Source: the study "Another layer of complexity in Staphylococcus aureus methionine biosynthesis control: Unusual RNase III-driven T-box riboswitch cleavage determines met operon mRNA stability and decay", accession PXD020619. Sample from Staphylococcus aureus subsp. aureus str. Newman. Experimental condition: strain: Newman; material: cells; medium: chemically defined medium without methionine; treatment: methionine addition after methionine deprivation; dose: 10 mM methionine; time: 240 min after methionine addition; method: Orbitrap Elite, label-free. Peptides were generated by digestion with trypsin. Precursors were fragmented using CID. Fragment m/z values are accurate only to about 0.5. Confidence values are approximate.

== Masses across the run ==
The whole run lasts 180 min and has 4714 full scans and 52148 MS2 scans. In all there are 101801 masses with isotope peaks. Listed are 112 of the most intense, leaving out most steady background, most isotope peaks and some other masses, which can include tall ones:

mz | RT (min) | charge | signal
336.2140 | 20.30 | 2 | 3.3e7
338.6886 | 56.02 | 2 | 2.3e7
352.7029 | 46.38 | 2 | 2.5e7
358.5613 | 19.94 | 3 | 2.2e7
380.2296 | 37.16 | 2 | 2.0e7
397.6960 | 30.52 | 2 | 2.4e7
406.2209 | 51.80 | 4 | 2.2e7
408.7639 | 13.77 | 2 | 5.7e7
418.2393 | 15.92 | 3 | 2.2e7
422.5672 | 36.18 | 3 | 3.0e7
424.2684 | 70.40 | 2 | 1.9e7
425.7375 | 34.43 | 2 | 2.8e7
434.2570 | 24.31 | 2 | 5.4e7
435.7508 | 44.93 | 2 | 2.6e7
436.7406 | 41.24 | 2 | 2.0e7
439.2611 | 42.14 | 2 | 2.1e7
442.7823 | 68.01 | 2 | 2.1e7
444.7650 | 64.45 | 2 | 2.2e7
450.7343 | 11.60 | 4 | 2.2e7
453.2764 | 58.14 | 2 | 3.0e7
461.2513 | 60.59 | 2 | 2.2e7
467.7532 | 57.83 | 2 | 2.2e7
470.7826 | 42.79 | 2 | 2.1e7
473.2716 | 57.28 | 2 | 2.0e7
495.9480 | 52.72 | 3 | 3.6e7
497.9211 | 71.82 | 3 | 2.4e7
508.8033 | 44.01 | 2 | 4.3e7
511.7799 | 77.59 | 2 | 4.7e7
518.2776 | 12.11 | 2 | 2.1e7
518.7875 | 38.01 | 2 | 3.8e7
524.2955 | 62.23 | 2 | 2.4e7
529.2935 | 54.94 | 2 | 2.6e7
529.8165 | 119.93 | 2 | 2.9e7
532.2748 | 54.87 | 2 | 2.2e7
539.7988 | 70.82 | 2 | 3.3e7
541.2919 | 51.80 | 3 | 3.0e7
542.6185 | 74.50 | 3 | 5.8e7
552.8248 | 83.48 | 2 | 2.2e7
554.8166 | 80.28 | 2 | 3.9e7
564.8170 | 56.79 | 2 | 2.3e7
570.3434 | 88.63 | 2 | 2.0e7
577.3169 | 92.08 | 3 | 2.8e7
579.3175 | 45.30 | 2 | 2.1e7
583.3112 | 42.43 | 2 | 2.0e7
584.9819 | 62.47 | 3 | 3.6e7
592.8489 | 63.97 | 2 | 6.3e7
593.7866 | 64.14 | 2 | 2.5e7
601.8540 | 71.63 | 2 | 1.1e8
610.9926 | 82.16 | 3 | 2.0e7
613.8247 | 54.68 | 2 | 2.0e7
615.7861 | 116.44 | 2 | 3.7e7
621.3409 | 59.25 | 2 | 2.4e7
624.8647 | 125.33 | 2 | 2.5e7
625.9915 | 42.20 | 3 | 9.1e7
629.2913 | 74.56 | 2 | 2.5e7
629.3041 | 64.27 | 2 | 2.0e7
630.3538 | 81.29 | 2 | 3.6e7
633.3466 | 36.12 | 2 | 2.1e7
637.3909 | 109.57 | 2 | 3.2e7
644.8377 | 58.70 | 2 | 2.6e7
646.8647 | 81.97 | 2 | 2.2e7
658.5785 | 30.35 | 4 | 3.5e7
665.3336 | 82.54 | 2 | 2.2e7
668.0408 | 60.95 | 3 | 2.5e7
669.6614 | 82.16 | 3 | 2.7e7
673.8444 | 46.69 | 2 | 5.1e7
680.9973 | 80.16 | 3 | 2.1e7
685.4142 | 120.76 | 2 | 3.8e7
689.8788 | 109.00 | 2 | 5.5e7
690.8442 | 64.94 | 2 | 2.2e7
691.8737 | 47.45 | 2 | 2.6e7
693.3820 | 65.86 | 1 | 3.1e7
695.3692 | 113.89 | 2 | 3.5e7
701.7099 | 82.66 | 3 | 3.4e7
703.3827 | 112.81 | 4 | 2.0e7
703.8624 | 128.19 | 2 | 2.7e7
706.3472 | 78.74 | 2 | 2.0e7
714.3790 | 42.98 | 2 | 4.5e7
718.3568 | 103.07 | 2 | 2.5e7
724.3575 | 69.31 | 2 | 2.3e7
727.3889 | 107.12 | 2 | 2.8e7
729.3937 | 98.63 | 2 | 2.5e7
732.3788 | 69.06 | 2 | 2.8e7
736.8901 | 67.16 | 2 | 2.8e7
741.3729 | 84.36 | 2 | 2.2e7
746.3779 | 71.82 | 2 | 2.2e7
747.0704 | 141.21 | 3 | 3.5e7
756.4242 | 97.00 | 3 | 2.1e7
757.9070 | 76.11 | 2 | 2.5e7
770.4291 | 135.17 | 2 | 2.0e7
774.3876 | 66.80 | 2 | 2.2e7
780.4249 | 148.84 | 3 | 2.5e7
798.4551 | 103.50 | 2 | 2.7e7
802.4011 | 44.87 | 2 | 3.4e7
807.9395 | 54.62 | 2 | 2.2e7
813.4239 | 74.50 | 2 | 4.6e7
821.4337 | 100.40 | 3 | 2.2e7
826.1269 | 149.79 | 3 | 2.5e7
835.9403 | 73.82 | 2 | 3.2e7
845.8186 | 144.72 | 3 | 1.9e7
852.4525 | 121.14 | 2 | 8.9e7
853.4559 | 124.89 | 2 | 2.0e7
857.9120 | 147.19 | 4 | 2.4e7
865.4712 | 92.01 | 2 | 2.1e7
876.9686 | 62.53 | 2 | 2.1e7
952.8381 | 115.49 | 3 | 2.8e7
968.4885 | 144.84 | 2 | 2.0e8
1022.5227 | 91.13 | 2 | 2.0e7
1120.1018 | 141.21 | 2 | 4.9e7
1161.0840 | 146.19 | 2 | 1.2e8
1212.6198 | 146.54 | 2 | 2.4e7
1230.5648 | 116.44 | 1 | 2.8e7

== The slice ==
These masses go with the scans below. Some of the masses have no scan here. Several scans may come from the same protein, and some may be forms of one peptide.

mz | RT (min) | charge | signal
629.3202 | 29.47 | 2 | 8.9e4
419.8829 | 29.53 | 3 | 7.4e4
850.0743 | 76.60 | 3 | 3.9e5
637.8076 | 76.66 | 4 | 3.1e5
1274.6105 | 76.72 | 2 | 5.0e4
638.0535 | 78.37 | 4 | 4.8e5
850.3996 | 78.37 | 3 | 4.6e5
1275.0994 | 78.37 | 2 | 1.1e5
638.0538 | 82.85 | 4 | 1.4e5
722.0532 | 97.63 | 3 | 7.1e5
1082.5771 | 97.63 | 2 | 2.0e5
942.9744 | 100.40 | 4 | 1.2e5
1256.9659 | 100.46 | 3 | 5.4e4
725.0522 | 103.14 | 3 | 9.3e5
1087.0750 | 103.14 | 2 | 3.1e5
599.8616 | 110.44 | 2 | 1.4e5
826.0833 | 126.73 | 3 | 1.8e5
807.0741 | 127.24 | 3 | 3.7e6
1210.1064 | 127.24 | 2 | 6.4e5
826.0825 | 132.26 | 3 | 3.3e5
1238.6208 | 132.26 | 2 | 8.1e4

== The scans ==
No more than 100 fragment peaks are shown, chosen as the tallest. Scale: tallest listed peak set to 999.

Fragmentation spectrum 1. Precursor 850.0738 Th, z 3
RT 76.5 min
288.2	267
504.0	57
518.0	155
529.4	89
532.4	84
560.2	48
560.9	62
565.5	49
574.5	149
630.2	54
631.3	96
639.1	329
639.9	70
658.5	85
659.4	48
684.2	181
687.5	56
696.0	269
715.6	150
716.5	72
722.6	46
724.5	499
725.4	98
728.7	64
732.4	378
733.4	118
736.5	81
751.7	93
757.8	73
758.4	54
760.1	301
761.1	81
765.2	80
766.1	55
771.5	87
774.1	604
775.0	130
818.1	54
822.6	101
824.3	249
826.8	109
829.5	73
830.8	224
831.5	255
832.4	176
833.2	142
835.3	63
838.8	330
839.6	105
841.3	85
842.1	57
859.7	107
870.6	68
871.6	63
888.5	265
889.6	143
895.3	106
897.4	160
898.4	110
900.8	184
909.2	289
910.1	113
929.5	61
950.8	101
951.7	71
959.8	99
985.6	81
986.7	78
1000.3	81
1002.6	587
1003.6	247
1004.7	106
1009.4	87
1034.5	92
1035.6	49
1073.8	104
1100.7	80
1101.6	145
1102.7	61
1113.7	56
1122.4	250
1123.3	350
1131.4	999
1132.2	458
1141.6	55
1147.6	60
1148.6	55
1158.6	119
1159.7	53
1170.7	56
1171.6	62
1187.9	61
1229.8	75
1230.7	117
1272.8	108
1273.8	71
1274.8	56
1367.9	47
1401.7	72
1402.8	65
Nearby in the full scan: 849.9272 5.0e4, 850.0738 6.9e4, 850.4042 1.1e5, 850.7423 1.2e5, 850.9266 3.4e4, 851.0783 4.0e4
Interpretation: SYDRPYDHLENGVNGVTVEDIR, probability 99%
Ions assigned:
mz,ion
288.2,y2
532.4,y4
631.3,y5
732.4,y6
831.5,y7
888.5,y8
1002.6,y9
1101.6,y10
1158.6,y11
1272.8,y12
1401.7,y13
826.8,y15^2
897.4,b7
1034.5,b8
518.0,b8^2
1147.6,b9
574.5,b9^2
639.1,b10^2
696.0,b11^2
724.5,b12^2
774.1,b13^2
830.8,b14^2
859.7,b15^2
909.2,b16^2
959.8,b17^2
1073.8,b19^2
1131.4,b20^2
733.4,y6 M+1
832.4,y7 M+1
889.6,y8 M+1
898.4,b7 M+1
1003.6,y9 M+1
1035.6,b8 M+1
1102.7,y10 M+1
1148.6,b9 M+1
1159.7,y11 M+1
1273.8,y12 M+1
1402.8,y13 M+1

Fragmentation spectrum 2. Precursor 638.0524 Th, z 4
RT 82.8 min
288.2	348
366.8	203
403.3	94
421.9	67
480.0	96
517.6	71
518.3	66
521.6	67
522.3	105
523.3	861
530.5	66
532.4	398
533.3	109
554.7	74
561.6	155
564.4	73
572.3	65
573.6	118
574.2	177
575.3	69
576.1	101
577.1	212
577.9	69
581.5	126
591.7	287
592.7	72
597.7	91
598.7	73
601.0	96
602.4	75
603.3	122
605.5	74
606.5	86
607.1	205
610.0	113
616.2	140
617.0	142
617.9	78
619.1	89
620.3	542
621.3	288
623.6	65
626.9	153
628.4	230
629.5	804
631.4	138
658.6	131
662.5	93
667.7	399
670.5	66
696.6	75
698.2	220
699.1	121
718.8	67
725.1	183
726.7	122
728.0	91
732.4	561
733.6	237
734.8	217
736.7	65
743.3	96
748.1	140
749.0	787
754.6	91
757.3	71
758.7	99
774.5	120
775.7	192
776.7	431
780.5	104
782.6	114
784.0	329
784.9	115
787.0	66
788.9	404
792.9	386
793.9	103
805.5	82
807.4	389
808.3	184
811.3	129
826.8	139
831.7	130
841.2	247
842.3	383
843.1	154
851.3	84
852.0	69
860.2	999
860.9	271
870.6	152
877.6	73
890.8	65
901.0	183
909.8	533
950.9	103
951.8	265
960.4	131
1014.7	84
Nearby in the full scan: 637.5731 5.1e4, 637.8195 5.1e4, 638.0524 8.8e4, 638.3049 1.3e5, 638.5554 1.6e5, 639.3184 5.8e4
Relative to scan 1, the neutral mass is about 0.98 Da heavier. Recurring here: that scan's b13^2, b15^2, y2, y4, y5 and y6.
Interpretation: SYDRPYDHLEN[+0.9840]GVNGVTVEDIR, probability 90%
Ions assigned:
mz,ion
288.2,y2
403.3,y3
532.4,y4
631.4,y5
732.4,y6
758.7,y14^2
1014.7,y18^2
522.3,b4
696.6,b11^2
725.1,b12^2
774.5,b13^2
860.2,b15^2
909.8,b16^2
831.7,b14^2 or y7
533.3,y4 M+1
733.6,y6 M+1

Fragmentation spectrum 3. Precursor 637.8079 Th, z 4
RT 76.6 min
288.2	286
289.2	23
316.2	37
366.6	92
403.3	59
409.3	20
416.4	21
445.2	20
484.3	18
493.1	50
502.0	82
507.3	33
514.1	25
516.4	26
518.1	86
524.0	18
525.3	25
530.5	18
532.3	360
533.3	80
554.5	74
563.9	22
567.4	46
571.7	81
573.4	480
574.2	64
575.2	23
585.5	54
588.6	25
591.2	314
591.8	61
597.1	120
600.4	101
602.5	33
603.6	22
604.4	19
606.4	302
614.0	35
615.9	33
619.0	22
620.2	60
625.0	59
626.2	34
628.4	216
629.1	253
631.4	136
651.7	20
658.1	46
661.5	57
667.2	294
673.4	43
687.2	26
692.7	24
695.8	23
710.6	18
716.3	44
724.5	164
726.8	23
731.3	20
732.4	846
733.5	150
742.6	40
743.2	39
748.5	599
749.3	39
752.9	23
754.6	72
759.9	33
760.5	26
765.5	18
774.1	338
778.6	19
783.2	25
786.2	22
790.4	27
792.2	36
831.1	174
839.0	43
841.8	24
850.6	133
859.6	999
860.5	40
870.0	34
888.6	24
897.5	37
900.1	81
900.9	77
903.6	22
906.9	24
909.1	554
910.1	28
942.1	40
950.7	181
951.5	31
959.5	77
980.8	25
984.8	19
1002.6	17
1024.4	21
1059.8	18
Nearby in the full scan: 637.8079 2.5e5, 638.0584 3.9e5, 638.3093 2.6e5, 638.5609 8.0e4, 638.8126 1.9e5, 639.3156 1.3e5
Same neutral mass as scan 1, in a different charge state and at about the same time. Shared peaks include that scan's b13^2, b14^2, b15^2, b16^2, y2, y4, y5 and y6.
Interpretation: SYDRPYDHLENGVNGVTVEDIR, probability 99%
Ions assigned:
mz,ion
288.2,y2
403.3,y3
532.3,y4
631.4,y5
732.4,y6
366.6,y6^2
502.0,y9^2
518.1,b8^2
695.8,b11^2
724.5,b12^2
774.1,b13^2
831.1,b14^2
859.6,b15^2
573.4,b15^3
909.1,b16^2
606.4,b16^3
850.6,b15-H2O^2
900.1,b16-H2O^2
533.3,y4 M+1
733.5,y6 M+1

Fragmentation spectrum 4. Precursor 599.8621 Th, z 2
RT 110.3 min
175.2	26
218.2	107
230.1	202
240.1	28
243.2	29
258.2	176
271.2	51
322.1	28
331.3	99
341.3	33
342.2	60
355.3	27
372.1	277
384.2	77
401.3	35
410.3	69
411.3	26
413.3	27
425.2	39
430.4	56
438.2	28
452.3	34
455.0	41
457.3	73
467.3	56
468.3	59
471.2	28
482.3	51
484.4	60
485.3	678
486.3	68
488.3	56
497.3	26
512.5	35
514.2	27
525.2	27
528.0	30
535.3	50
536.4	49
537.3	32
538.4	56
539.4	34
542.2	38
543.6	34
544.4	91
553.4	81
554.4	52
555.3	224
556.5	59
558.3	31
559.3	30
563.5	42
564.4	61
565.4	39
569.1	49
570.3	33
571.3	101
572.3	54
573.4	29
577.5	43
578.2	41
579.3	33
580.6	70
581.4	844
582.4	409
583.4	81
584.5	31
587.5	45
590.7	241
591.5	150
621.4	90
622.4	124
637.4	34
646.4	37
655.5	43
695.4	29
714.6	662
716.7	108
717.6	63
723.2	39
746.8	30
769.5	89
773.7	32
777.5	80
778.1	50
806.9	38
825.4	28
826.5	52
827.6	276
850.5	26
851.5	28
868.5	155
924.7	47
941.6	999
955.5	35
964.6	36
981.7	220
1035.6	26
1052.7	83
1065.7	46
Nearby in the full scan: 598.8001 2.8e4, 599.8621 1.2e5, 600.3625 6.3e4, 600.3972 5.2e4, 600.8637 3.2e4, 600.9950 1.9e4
Interpretation: [+57.0215]-SLNLLGNVLAK, probability 45%
Ions assigned:
mz,ion
218.2,y2
331.3,y3
430.4,y4
544.4,y5
714.6,y7
827.6,y8
941.6,y9
258.2,b2
372.1,b3
485.3,b4
769.5,b7
868.5,b8
981.7,b9
1052.7,b10
413.3,y4-NH3
240.1,b2-H2O
355.3,b3-NH3
467.3,b4-H2O
468.3,b4-NH3
581.4,b5-NH3
637.4,b6-H2O
850.5,b8-H2O
851.5,b8-NH3
964.6,b9-NH3
1035.6,b10-NH3
230.1,a2
457.3,a4
486.3,b4 M+1
582.4,b5-NH3 M+1

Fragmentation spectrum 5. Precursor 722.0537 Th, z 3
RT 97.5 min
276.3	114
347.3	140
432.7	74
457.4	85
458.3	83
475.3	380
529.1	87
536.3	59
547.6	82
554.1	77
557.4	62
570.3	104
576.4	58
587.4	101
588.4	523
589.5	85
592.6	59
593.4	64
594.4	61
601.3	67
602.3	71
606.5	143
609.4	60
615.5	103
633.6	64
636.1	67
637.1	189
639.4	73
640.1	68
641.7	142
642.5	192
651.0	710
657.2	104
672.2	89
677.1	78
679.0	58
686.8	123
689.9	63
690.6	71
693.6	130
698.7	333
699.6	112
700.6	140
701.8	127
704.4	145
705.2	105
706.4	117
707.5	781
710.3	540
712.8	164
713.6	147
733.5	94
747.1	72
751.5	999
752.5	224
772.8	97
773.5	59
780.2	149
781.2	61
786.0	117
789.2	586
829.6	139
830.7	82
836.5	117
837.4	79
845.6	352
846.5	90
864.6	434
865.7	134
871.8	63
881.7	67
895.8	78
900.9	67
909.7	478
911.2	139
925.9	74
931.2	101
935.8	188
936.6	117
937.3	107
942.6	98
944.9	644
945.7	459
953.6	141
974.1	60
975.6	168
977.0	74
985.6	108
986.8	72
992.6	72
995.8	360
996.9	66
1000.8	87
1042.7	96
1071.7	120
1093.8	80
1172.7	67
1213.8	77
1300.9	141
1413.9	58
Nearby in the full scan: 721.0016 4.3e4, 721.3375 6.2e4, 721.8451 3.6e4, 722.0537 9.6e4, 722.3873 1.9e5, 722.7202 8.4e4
Interpretation: KLVDMNQIETGAIYIQATR, probability 99%
Ions assigned:
mz,ion
276.3,y2
347.3,y3
475.3,y4
588.4,y5
751.5,y6
864.6,y7
992.6,y9
1093.8,y10
547.6,y10^2
587.4,b5
829.6,b7
942.6,b8
1071.7,b9
536.3,b9^2
1172.7,b10
615.5,b11^2
1300.9,b12
651.0,b12^2
1413.9,b13
707.5,b13^2
789.2,b14^2
845.6,b15^2
909.7,b16^2
944.9,b17^2
995.8,b18^2
975.6,y9-NH3
606.5,b11-H2O^2
698.7,b13-H2O^2
780.2,b14-H2O^2
836.5,b15-H2O^2
589.5,y5 M+1
752.5,y6 M+1
830.7,b7 M+1
865.7,y7 M+1

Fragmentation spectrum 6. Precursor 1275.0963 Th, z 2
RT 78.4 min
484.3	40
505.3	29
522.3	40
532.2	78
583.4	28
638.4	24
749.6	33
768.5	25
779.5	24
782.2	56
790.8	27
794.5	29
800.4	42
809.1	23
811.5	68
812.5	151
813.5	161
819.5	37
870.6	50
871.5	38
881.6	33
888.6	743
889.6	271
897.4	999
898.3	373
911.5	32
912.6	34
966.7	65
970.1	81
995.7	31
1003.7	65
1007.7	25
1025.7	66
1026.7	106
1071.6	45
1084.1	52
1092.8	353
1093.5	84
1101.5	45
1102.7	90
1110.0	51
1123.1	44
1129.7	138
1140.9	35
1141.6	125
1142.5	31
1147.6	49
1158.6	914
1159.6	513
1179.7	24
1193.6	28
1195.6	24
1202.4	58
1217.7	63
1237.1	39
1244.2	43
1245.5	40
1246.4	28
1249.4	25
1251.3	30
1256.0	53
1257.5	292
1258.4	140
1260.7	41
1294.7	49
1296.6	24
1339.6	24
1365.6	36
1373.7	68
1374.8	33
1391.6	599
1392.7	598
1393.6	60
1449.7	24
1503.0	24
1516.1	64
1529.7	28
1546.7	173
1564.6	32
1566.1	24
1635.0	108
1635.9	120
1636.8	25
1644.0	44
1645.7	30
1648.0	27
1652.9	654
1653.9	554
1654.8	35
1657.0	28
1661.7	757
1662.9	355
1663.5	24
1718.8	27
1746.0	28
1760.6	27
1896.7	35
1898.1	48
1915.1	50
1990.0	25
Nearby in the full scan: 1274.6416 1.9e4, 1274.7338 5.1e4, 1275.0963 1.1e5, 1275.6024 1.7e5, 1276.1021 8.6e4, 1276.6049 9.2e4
Relative to scan 1, this peptide measures about 0.98 Da heavier. Shared peaks include that scan's b7, b9, y4 and y8.
Interpretation: SYDRPYDHLENGVN[+0.9840]GVTVEDIR, probability 95%
Ions assigned:
mz,ion
532.2,y4
888.6,y8
1003.7,y9
1102.7,y10
1159.6,y11
1652.9,y15
1092.8,y19^2
522.3,b4
897.4,b7
1147.6,b9
1546.7,b13
1661.7,b14
1718.8,b15
813.5,y7-H2O
870.6,y8-H2O
1141.6,y11-H2O
1635.0,y15-H2O
1635.9,y15-NH3
505.3,b4-NH3
1129.7,b9-H2O
1373.7,b11-NH3
1529.7,b13-NH3
889.6,y8 M+1
898.3,b7 M+1
1374.8,b11-NH3 M+1
1636.8,y15-NH3 M+1
1653.9,y15 M+1
1662.9,b14 M+1

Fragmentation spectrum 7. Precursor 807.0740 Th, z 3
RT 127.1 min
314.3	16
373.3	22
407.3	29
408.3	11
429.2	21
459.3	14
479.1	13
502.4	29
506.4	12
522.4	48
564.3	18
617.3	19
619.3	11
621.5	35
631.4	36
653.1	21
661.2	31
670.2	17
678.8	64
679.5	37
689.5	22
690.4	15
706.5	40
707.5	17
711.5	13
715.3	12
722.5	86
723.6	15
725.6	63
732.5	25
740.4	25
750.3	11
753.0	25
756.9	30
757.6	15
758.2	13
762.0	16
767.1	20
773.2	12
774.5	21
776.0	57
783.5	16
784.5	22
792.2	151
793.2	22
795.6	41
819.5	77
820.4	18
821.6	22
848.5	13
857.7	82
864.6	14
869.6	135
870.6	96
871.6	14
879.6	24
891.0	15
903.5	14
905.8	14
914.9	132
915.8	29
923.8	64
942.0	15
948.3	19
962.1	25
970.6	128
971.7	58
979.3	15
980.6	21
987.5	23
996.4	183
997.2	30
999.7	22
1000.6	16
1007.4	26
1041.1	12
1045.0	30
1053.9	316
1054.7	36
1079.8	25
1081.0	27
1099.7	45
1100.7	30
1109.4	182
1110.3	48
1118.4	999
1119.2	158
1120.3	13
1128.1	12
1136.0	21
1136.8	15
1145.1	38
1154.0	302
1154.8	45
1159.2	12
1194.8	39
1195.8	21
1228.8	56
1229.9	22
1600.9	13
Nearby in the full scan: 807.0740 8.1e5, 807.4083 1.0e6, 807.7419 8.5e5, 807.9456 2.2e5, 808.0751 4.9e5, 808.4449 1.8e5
Interpretation: IAEDYNIPFKEETFTVDFLK, probability 99%
Ions assigned:
mz,ion
407.3,y3
522.4,y4
621.5,y5
722.5,y6
869.6,y7
970.6,y8
1099.7,y9
1228.8,y10
1600.9,y13
857.7,y14^2
914.9,y15^2
996.4,y16^2
1053.9,y17^2
1118.4,y18^2
1154.0,y19^2
429.2,b4
706.5,b6
819.5,b7
725.6,b12^2
776.0,b13^2
792.2,y13-H2O^2
1109.4,y18-H2O^2 or y18-NH3^2
707.5,b6 M+1
723.6,y6 M+1
820.4,b7 M+1
870.6,y7 M+1
971.7,y8 M+1
1100.7,y9 M+1
1229.9,y10 M+1

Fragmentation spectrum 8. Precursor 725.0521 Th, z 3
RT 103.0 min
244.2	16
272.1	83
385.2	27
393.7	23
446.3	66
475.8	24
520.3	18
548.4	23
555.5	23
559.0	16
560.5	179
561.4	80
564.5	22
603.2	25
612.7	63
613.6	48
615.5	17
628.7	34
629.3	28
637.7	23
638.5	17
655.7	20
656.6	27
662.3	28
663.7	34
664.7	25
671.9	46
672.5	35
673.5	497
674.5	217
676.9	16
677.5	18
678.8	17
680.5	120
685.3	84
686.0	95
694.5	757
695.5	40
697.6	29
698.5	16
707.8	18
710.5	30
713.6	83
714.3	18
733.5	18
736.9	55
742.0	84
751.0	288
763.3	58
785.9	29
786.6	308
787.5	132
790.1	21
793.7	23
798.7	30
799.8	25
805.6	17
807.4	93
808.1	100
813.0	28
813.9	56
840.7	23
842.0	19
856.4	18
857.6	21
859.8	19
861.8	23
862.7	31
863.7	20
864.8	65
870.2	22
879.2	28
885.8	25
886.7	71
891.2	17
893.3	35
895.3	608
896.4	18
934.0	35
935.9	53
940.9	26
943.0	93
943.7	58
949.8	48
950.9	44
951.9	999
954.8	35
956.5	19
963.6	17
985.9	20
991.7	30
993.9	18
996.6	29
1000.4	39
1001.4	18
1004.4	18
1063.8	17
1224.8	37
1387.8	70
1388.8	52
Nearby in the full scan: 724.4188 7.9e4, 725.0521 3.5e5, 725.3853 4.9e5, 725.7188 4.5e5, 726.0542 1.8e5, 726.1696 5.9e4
Interpretation: DGVIYTHPINNYILNGITR, probability 99%
Ions assigned:
mz,ion
446.3,y4
560.5,y5
673.5,y6
786.6,y7
895.3,y15^2
951.9,y16^2
272.1,b3
385.2,b4
548.4,b5
996.6,b9
1224.8,b11
751.0,b13^2
807.4,b14^2
742.0,b13-H2O^2
685.3,b12-H2O^2 or y12-H2O^2
694.5,y12^2 or b12^2
943.0,y16-H2O^2 or y16-NH3^2
561.4,y5 M+1
674.5,y6 M+1
787.5,y7 M+1

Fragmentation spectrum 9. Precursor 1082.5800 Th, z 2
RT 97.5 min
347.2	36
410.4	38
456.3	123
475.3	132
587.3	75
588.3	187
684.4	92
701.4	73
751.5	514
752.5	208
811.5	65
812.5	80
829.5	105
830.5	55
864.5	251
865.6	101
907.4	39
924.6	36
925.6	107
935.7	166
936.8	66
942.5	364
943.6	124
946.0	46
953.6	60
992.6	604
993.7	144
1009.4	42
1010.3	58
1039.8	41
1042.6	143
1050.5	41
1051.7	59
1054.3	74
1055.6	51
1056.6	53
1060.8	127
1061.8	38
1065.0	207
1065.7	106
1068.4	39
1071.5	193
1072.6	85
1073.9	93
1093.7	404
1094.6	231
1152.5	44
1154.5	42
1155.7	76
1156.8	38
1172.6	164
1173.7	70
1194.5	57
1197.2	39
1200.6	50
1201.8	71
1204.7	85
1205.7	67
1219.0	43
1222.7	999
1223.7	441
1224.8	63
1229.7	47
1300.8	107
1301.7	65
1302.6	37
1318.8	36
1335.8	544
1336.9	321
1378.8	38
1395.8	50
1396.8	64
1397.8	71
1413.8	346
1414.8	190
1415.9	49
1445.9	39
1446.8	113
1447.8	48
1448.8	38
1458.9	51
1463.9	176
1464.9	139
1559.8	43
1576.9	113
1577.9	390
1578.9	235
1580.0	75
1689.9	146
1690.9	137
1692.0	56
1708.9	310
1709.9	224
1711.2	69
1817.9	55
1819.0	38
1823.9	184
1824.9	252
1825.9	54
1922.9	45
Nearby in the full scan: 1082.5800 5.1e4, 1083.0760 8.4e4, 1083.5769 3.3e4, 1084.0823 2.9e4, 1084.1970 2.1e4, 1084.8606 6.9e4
The same neutral mass as scan 5, in a different charge state and at about the same time. Shared peaks include that scan's b13, y3, y4, y5, y6, y7, y9 and y10.
Interpretation: KLVDMNQIETGAIYIQATR, probability 99%
Ions assigned:
mz,ion
347.2,y3
475.3,y4
588.3,y5
751.5,y6
864.5,y7
935.7,y8
992.6,y9
1093.7,y10
1222.7,y11
1335.8,y12
1463.9,y13
1577.9,y14
1708.9,y15
1823.9,y16
1922.9,y17
456.3,b4
587.3,b5
701.4,b6
829.5,b7
942.5,b8
1071.5,b9
1172.6,b10
1229.7,b11
1300.8,b12
1413.8,b13
1576.9,b14
1689.9,b15
1817.9,b16
1204.7,y11-H2O
1318.8,y12-NH3
1445.9,y13-H2O
1446.8,y13-NH3
684.4,b6-NH3
811.5,b7-H2O
812.5,b7-NH3
924.6,b8-H2O
925.6,b8-NH3
1154.5,b10-H2O
1155.7,b10-NH3
1395.8,b13-H2O
1396.8,b13-NH3
1073.9,parent-H2O^2
752.5,y6 M+1
830.5,b7 M+1
865.6,y7 M+1
936.8,y8 M+1
943.6,b8 M+1
993.7,y9 M+1
1072.6,b9 M+1
1094.6,y10 M+1
1156.8,b10-NH3 M+1
1173.7,b10 M+1
1223.7,y11 M+1
1301.7,b12 M+1
1336.9,y12 M+1
1414.8,b13 M+1
1447.8,y13-NH3 M+1
1464.9,y13 M+1
1578.9,y14 M+1
1709.9,y15 M+1
1819.0,b16 M+1
1824.9,y16 M+1

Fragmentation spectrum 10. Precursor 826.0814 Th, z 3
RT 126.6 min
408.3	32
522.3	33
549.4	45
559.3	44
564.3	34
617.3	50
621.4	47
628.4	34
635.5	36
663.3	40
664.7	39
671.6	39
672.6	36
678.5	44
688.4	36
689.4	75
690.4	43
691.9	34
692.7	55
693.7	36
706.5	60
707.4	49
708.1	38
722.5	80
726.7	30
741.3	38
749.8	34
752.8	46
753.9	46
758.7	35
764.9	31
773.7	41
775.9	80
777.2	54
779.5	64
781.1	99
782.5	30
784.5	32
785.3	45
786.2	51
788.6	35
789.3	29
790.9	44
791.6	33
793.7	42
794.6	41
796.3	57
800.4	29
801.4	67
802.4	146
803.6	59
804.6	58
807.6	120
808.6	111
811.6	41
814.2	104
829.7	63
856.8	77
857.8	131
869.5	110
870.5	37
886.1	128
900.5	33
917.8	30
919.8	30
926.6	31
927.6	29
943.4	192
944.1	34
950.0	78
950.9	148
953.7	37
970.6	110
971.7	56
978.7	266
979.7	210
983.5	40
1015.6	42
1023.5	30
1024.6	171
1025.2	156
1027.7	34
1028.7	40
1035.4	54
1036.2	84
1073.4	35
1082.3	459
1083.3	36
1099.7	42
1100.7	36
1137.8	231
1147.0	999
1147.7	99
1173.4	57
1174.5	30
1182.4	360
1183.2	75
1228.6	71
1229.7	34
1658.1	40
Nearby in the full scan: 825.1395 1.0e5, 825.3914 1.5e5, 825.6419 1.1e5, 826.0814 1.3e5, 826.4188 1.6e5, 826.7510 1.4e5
Relative to scan 7, the neutral mass is about 57.02 Da heavier. Recurring here: scan 7's y4, y5, y6, y7, y8, y9 and y10. Moved by the same mass, divided by the ion's charge: that scan's y14^2 to 886.1, y15^2 to 943.4, y16^2 to 1024.6, y17^2 to 1082.3, y18^2 to 1147.0.
Interpretation: IAEDYNIPFK[+57.0215]EETFTVDFLK, probability 65%; IAEDYNIPFKE[+57.0215]ETFTVDFLK, probability 5%
Positional isomers that this scan does not fully resolve.
Ions assigned for the first candidate:
mz,ion
522.3,y4
621.4,y5
722.5,y6
869.5,y7
970.6,y8
1099.7,y9
1228.6,y10
781.1,y12^2
886.1,y14^2
943.4,y15^2
1024.6,y16^2
1082.3,y17^2
1147.0,y18^2
1182.4,y19^2
1137.8,y18-H2O^2
801.4,b7-H2O
802.4,b7-NH3
803.6,b7-NH3 M+1
870.5,y7 M+1
971.7,y8 M+1
1100.7,y9 M+1
1229.7,y10 M+1

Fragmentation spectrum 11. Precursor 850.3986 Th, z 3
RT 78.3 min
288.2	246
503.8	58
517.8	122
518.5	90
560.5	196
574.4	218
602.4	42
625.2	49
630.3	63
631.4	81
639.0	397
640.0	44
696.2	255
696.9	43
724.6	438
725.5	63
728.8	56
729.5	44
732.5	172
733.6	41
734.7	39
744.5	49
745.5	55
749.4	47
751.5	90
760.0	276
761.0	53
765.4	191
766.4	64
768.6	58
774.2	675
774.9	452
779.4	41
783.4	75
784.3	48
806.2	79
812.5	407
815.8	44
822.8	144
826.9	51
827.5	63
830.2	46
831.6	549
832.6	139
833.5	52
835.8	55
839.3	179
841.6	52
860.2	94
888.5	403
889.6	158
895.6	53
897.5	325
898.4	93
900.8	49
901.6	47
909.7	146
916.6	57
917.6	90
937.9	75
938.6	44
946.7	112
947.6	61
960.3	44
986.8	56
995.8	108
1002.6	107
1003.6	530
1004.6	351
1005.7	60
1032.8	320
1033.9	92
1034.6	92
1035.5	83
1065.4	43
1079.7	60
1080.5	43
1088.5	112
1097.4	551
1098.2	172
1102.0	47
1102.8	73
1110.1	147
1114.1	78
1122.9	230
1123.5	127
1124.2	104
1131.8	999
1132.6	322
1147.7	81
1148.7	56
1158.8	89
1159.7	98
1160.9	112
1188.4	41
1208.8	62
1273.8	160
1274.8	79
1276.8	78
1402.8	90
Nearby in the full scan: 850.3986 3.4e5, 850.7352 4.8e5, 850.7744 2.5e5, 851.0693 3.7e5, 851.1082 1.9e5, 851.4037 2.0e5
The same neutral mass as scan 6, in a different charge state and at about the same time. Shared peaks include scan 6's b7, b9, y8, y9 and y11.
Interpretation: SYDRPYDHLENGVN[+0.9840]GVTVEDIR, probability 55%; SYDRPYDHLEN[+0.9840]GVNGVTVEDIR, probability 40%
Positional isomers that this scan does not fully resolve.
Ions assigned for the first candidate:
mz,ion
288.2,y2
631.4,y5
732.5,y6
831.6,y7
888.5,y8
1003.6,y9
1159.7,y11
1273.8,y12
1402.8,y13
897.5,b7
517.8,b8^2
1147.7,b9
574.4,b9^2
639.0,b10^2
696.2,b11^2
724.6,b12^2
774.2,b13^2
860.2,b15^2
909.7,b16^2
1131.8,b20^2
602.4,b5-NH3
733.6,y6 M+1
832.6,y7 M+1
889.6,y8 M+1
898.4,b7 M+1
1004.6,y9 M+1
1148.7,b9 M+1
1274.8,y12 M+1

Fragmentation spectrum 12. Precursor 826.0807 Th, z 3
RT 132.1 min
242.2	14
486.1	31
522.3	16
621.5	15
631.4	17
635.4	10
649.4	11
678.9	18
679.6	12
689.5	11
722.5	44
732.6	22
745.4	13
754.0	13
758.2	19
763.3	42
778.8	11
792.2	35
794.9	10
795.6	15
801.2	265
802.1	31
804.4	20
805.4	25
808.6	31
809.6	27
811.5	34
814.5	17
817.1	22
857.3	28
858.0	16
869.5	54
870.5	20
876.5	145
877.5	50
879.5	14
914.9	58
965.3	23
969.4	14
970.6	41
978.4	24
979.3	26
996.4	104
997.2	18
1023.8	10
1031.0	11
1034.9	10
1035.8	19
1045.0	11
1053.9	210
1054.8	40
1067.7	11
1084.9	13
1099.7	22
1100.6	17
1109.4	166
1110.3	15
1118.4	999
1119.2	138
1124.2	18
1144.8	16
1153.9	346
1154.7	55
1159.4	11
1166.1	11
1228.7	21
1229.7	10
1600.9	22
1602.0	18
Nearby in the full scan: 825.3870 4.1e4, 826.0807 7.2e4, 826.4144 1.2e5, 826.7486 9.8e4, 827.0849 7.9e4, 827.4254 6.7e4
Compared with scan 7, the neutral mass is about 57.02 Da heavier. Shared peaks include that scan's y8, y9, y10, y13, y16^2, y17^2, y18^2 and y19^2. Shifted by that mass, divided by the ion's charge: scan 7's b6 to 763.3, b7 to 876.5, b13^2 to 804.4.
Interpretation: [+57.0215]-IAEDYNIPFKEETFTVDFLK, probability 85%
Ions assigned:
mz,ion
722.5,y6
869.5,y7
970.6,y8
1099.7,y9
1228.7,y10
1600.9,y13
801.2,y13^2
996.4,y16^2
1053.9,y17^2
1118.4,y18^2
1153.9,y19^2
763.3,b6
876.5,b7
804.4,b13^2
792.2,y13-H2O^2
1109.4,b18^2 or y18-H2O^2
870.5,y7 M+1
877.5,b7 M+1
1100.6,y9 M+1
1229.7,y10 M+1
1602.0,y13 M+1

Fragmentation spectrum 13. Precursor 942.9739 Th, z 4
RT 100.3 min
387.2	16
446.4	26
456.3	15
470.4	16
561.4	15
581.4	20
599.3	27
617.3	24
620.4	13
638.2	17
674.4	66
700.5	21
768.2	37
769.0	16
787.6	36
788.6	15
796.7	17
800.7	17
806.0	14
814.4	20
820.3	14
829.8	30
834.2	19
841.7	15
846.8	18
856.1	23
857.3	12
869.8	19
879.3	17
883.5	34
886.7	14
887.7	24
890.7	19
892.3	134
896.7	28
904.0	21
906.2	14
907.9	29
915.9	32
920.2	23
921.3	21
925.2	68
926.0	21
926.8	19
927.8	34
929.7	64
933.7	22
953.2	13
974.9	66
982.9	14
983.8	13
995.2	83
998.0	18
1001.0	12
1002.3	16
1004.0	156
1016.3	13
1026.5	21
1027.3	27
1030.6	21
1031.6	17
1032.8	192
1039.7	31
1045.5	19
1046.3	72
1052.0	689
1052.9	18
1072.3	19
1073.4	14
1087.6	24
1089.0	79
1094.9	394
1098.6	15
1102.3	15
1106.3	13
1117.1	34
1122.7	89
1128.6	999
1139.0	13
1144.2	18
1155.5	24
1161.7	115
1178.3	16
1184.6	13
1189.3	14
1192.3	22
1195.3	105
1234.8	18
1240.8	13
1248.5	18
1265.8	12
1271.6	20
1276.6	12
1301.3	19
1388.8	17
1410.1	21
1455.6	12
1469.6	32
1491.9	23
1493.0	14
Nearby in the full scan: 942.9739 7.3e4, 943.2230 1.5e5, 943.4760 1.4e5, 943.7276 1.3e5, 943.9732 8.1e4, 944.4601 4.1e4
Interpretation: GETVTEGSSSNAYAIKDGVIYTHPINNYILN[+0.9840]GITR, probability 95%
Ions assigned:
mz,ion
446.4,y4
787.6,y7
1087.6,y19^2
1004.0,y27^3
1052.0,y29^3
1094.9,y30^3
1128.6,y31^3
1195.3,y33^3
617.3,b6
856.1,b17^2
1122.7,b22^2
1491.9,b28^2
995.2,b28^3
933.7,y8-NH3
599.3,b6-H2O
1032.8,y28^3 or b29^3
1161.7,y10-NH3 or y32^3
788.6,y7 M+1

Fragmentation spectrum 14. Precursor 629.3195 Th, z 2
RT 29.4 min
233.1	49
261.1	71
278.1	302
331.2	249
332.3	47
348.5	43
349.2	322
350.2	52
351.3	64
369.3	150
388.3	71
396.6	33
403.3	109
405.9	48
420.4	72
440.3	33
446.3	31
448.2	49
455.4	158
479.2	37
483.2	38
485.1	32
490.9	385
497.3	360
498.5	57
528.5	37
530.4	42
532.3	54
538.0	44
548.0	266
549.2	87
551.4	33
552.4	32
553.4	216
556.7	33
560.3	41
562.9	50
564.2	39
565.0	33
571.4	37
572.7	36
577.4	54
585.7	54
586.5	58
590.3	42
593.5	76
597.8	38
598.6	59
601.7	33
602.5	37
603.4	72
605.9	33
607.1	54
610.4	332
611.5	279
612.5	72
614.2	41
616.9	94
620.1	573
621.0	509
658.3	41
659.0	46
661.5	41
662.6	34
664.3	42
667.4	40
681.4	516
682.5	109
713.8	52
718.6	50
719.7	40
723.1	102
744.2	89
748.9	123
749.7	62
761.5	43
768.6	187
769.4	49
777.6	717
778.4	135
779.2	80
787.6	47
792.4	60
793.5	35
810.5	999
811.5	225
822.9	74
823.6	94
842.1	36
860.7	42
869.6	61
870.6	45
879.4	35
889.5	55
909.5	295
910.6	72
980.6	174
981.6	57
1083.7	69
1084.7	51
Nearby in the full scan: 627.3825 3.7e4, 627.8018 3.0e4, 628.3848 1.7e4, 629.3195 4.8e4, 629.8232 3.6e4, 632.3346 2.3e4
Interpretation: YNAVEAIQH[+57.0215]R, probability 90%
Ions assigned:
mz,ion
369.3,y2
497.3,y3
610.4,y4
681.4,y5
810.5,y6
909.5,y7
455.4,y7^2
980.6,y8
490.9,y8^2
548.0,y9^2
278.1,b2
349.2,b3
448.2,b4
577.4,b5
761.5,b7
889.5,b8
1083.7,b9
351.3,y2-H2O
792.4,y6-H2O
261.1,b2-NH3
331.2,b3-H2O
560.3,b5-NH3
620.1,parent-H2O^2
350.2,b3 M+1
498.5,y3 M+1
682.5,y5 M+1
811.5,y6 M+1
910.6,y7 M+1
981.6,y8 M+1
1084.7,b9 M+1

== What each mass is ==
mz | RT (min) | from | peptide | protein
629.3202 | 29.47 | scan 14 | YNAVEAIQH[+57.0215]R | dat
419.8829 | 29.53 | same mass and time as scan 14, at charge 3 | YNAVEAIQH[+57.0215]R | dat
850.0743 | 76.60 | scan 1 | SYDRPYDHLENGVNGVTVEDIR | dat
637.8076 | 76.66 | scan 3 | SYDRPYDHLENGVNGVTVEDIR | dat
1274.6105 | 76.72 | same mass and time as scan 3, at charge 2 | SYDRPYDHLENGVNGVTVEDIR | dat
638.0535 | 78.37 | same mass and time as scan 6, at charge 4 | SYDRPYDHLENGVN[+0.9840]GVTVEDIR | dat
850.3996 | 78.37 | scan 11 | SYDRPYDHLENGVN[+0.9840]GVTVEDIR (site uncertain) | dat
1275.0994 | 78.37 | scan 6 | SYDRPYDHLENGVN[+0.9840]GVTVEDIR | dat
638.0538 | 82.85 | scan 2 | SYDRPYDHLEN[+0.9840]GVNGVTVEDIR | dat
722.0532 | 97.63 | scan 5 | KLVDMNQIETGAIYIQATR | dat
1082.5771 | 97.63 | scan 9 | KLVDMNQIETGAIYIQATR | dat
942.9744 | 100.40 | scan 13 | GETVTEGSSSNAYAIKDGVIYTHPINNYILN[+0.9840]GITR | dat
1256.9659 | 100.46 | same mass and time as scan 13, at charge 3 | GETVTEGSSSNAYAIKDGVIYTHPINNYILN[+0.9840]GITR | dat
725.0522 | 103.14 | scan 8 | DGVIYTHPINNYILNGITR | dat
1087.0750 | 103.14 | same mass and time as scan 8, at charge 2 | DGVIYTHPINNYILNGITR | dat
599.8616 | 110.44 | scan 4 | [+57.0215]-SLNLLGNVLAK (only a guess) | dat, if the peptide is right
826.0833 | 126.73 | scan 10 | IAEDYNIPFK[+57.0215]EETFTVDFLK (uncertain) | dat, if the peptide is right
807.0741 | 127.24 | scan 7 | IAEDYNIPFKEETFTVDFLK | dat
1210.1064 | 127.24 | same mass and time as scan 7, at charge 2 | IAEDYNIPFKEETFTVDFLK | dat
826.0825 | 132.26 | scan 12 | [+57.0215]-IAEDYNIPFKEETFTVDFLK | dat
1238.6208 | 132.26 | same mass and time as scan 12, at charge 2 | [+57.0215]-IAEDYNIPFKEETFTVDFLK | dat

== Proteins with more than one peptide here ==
- Scans 1, 2, 3, 5, 6, 7, 8, 9, 11, 12, 13 and 14: 6 peptides of D-alanine aminotransferase (dat, P63511). These scans cover residues 76-94, 118-139, 163-207 and 213-232 of its 282 residues. Scans 4 and 10 may belong here too.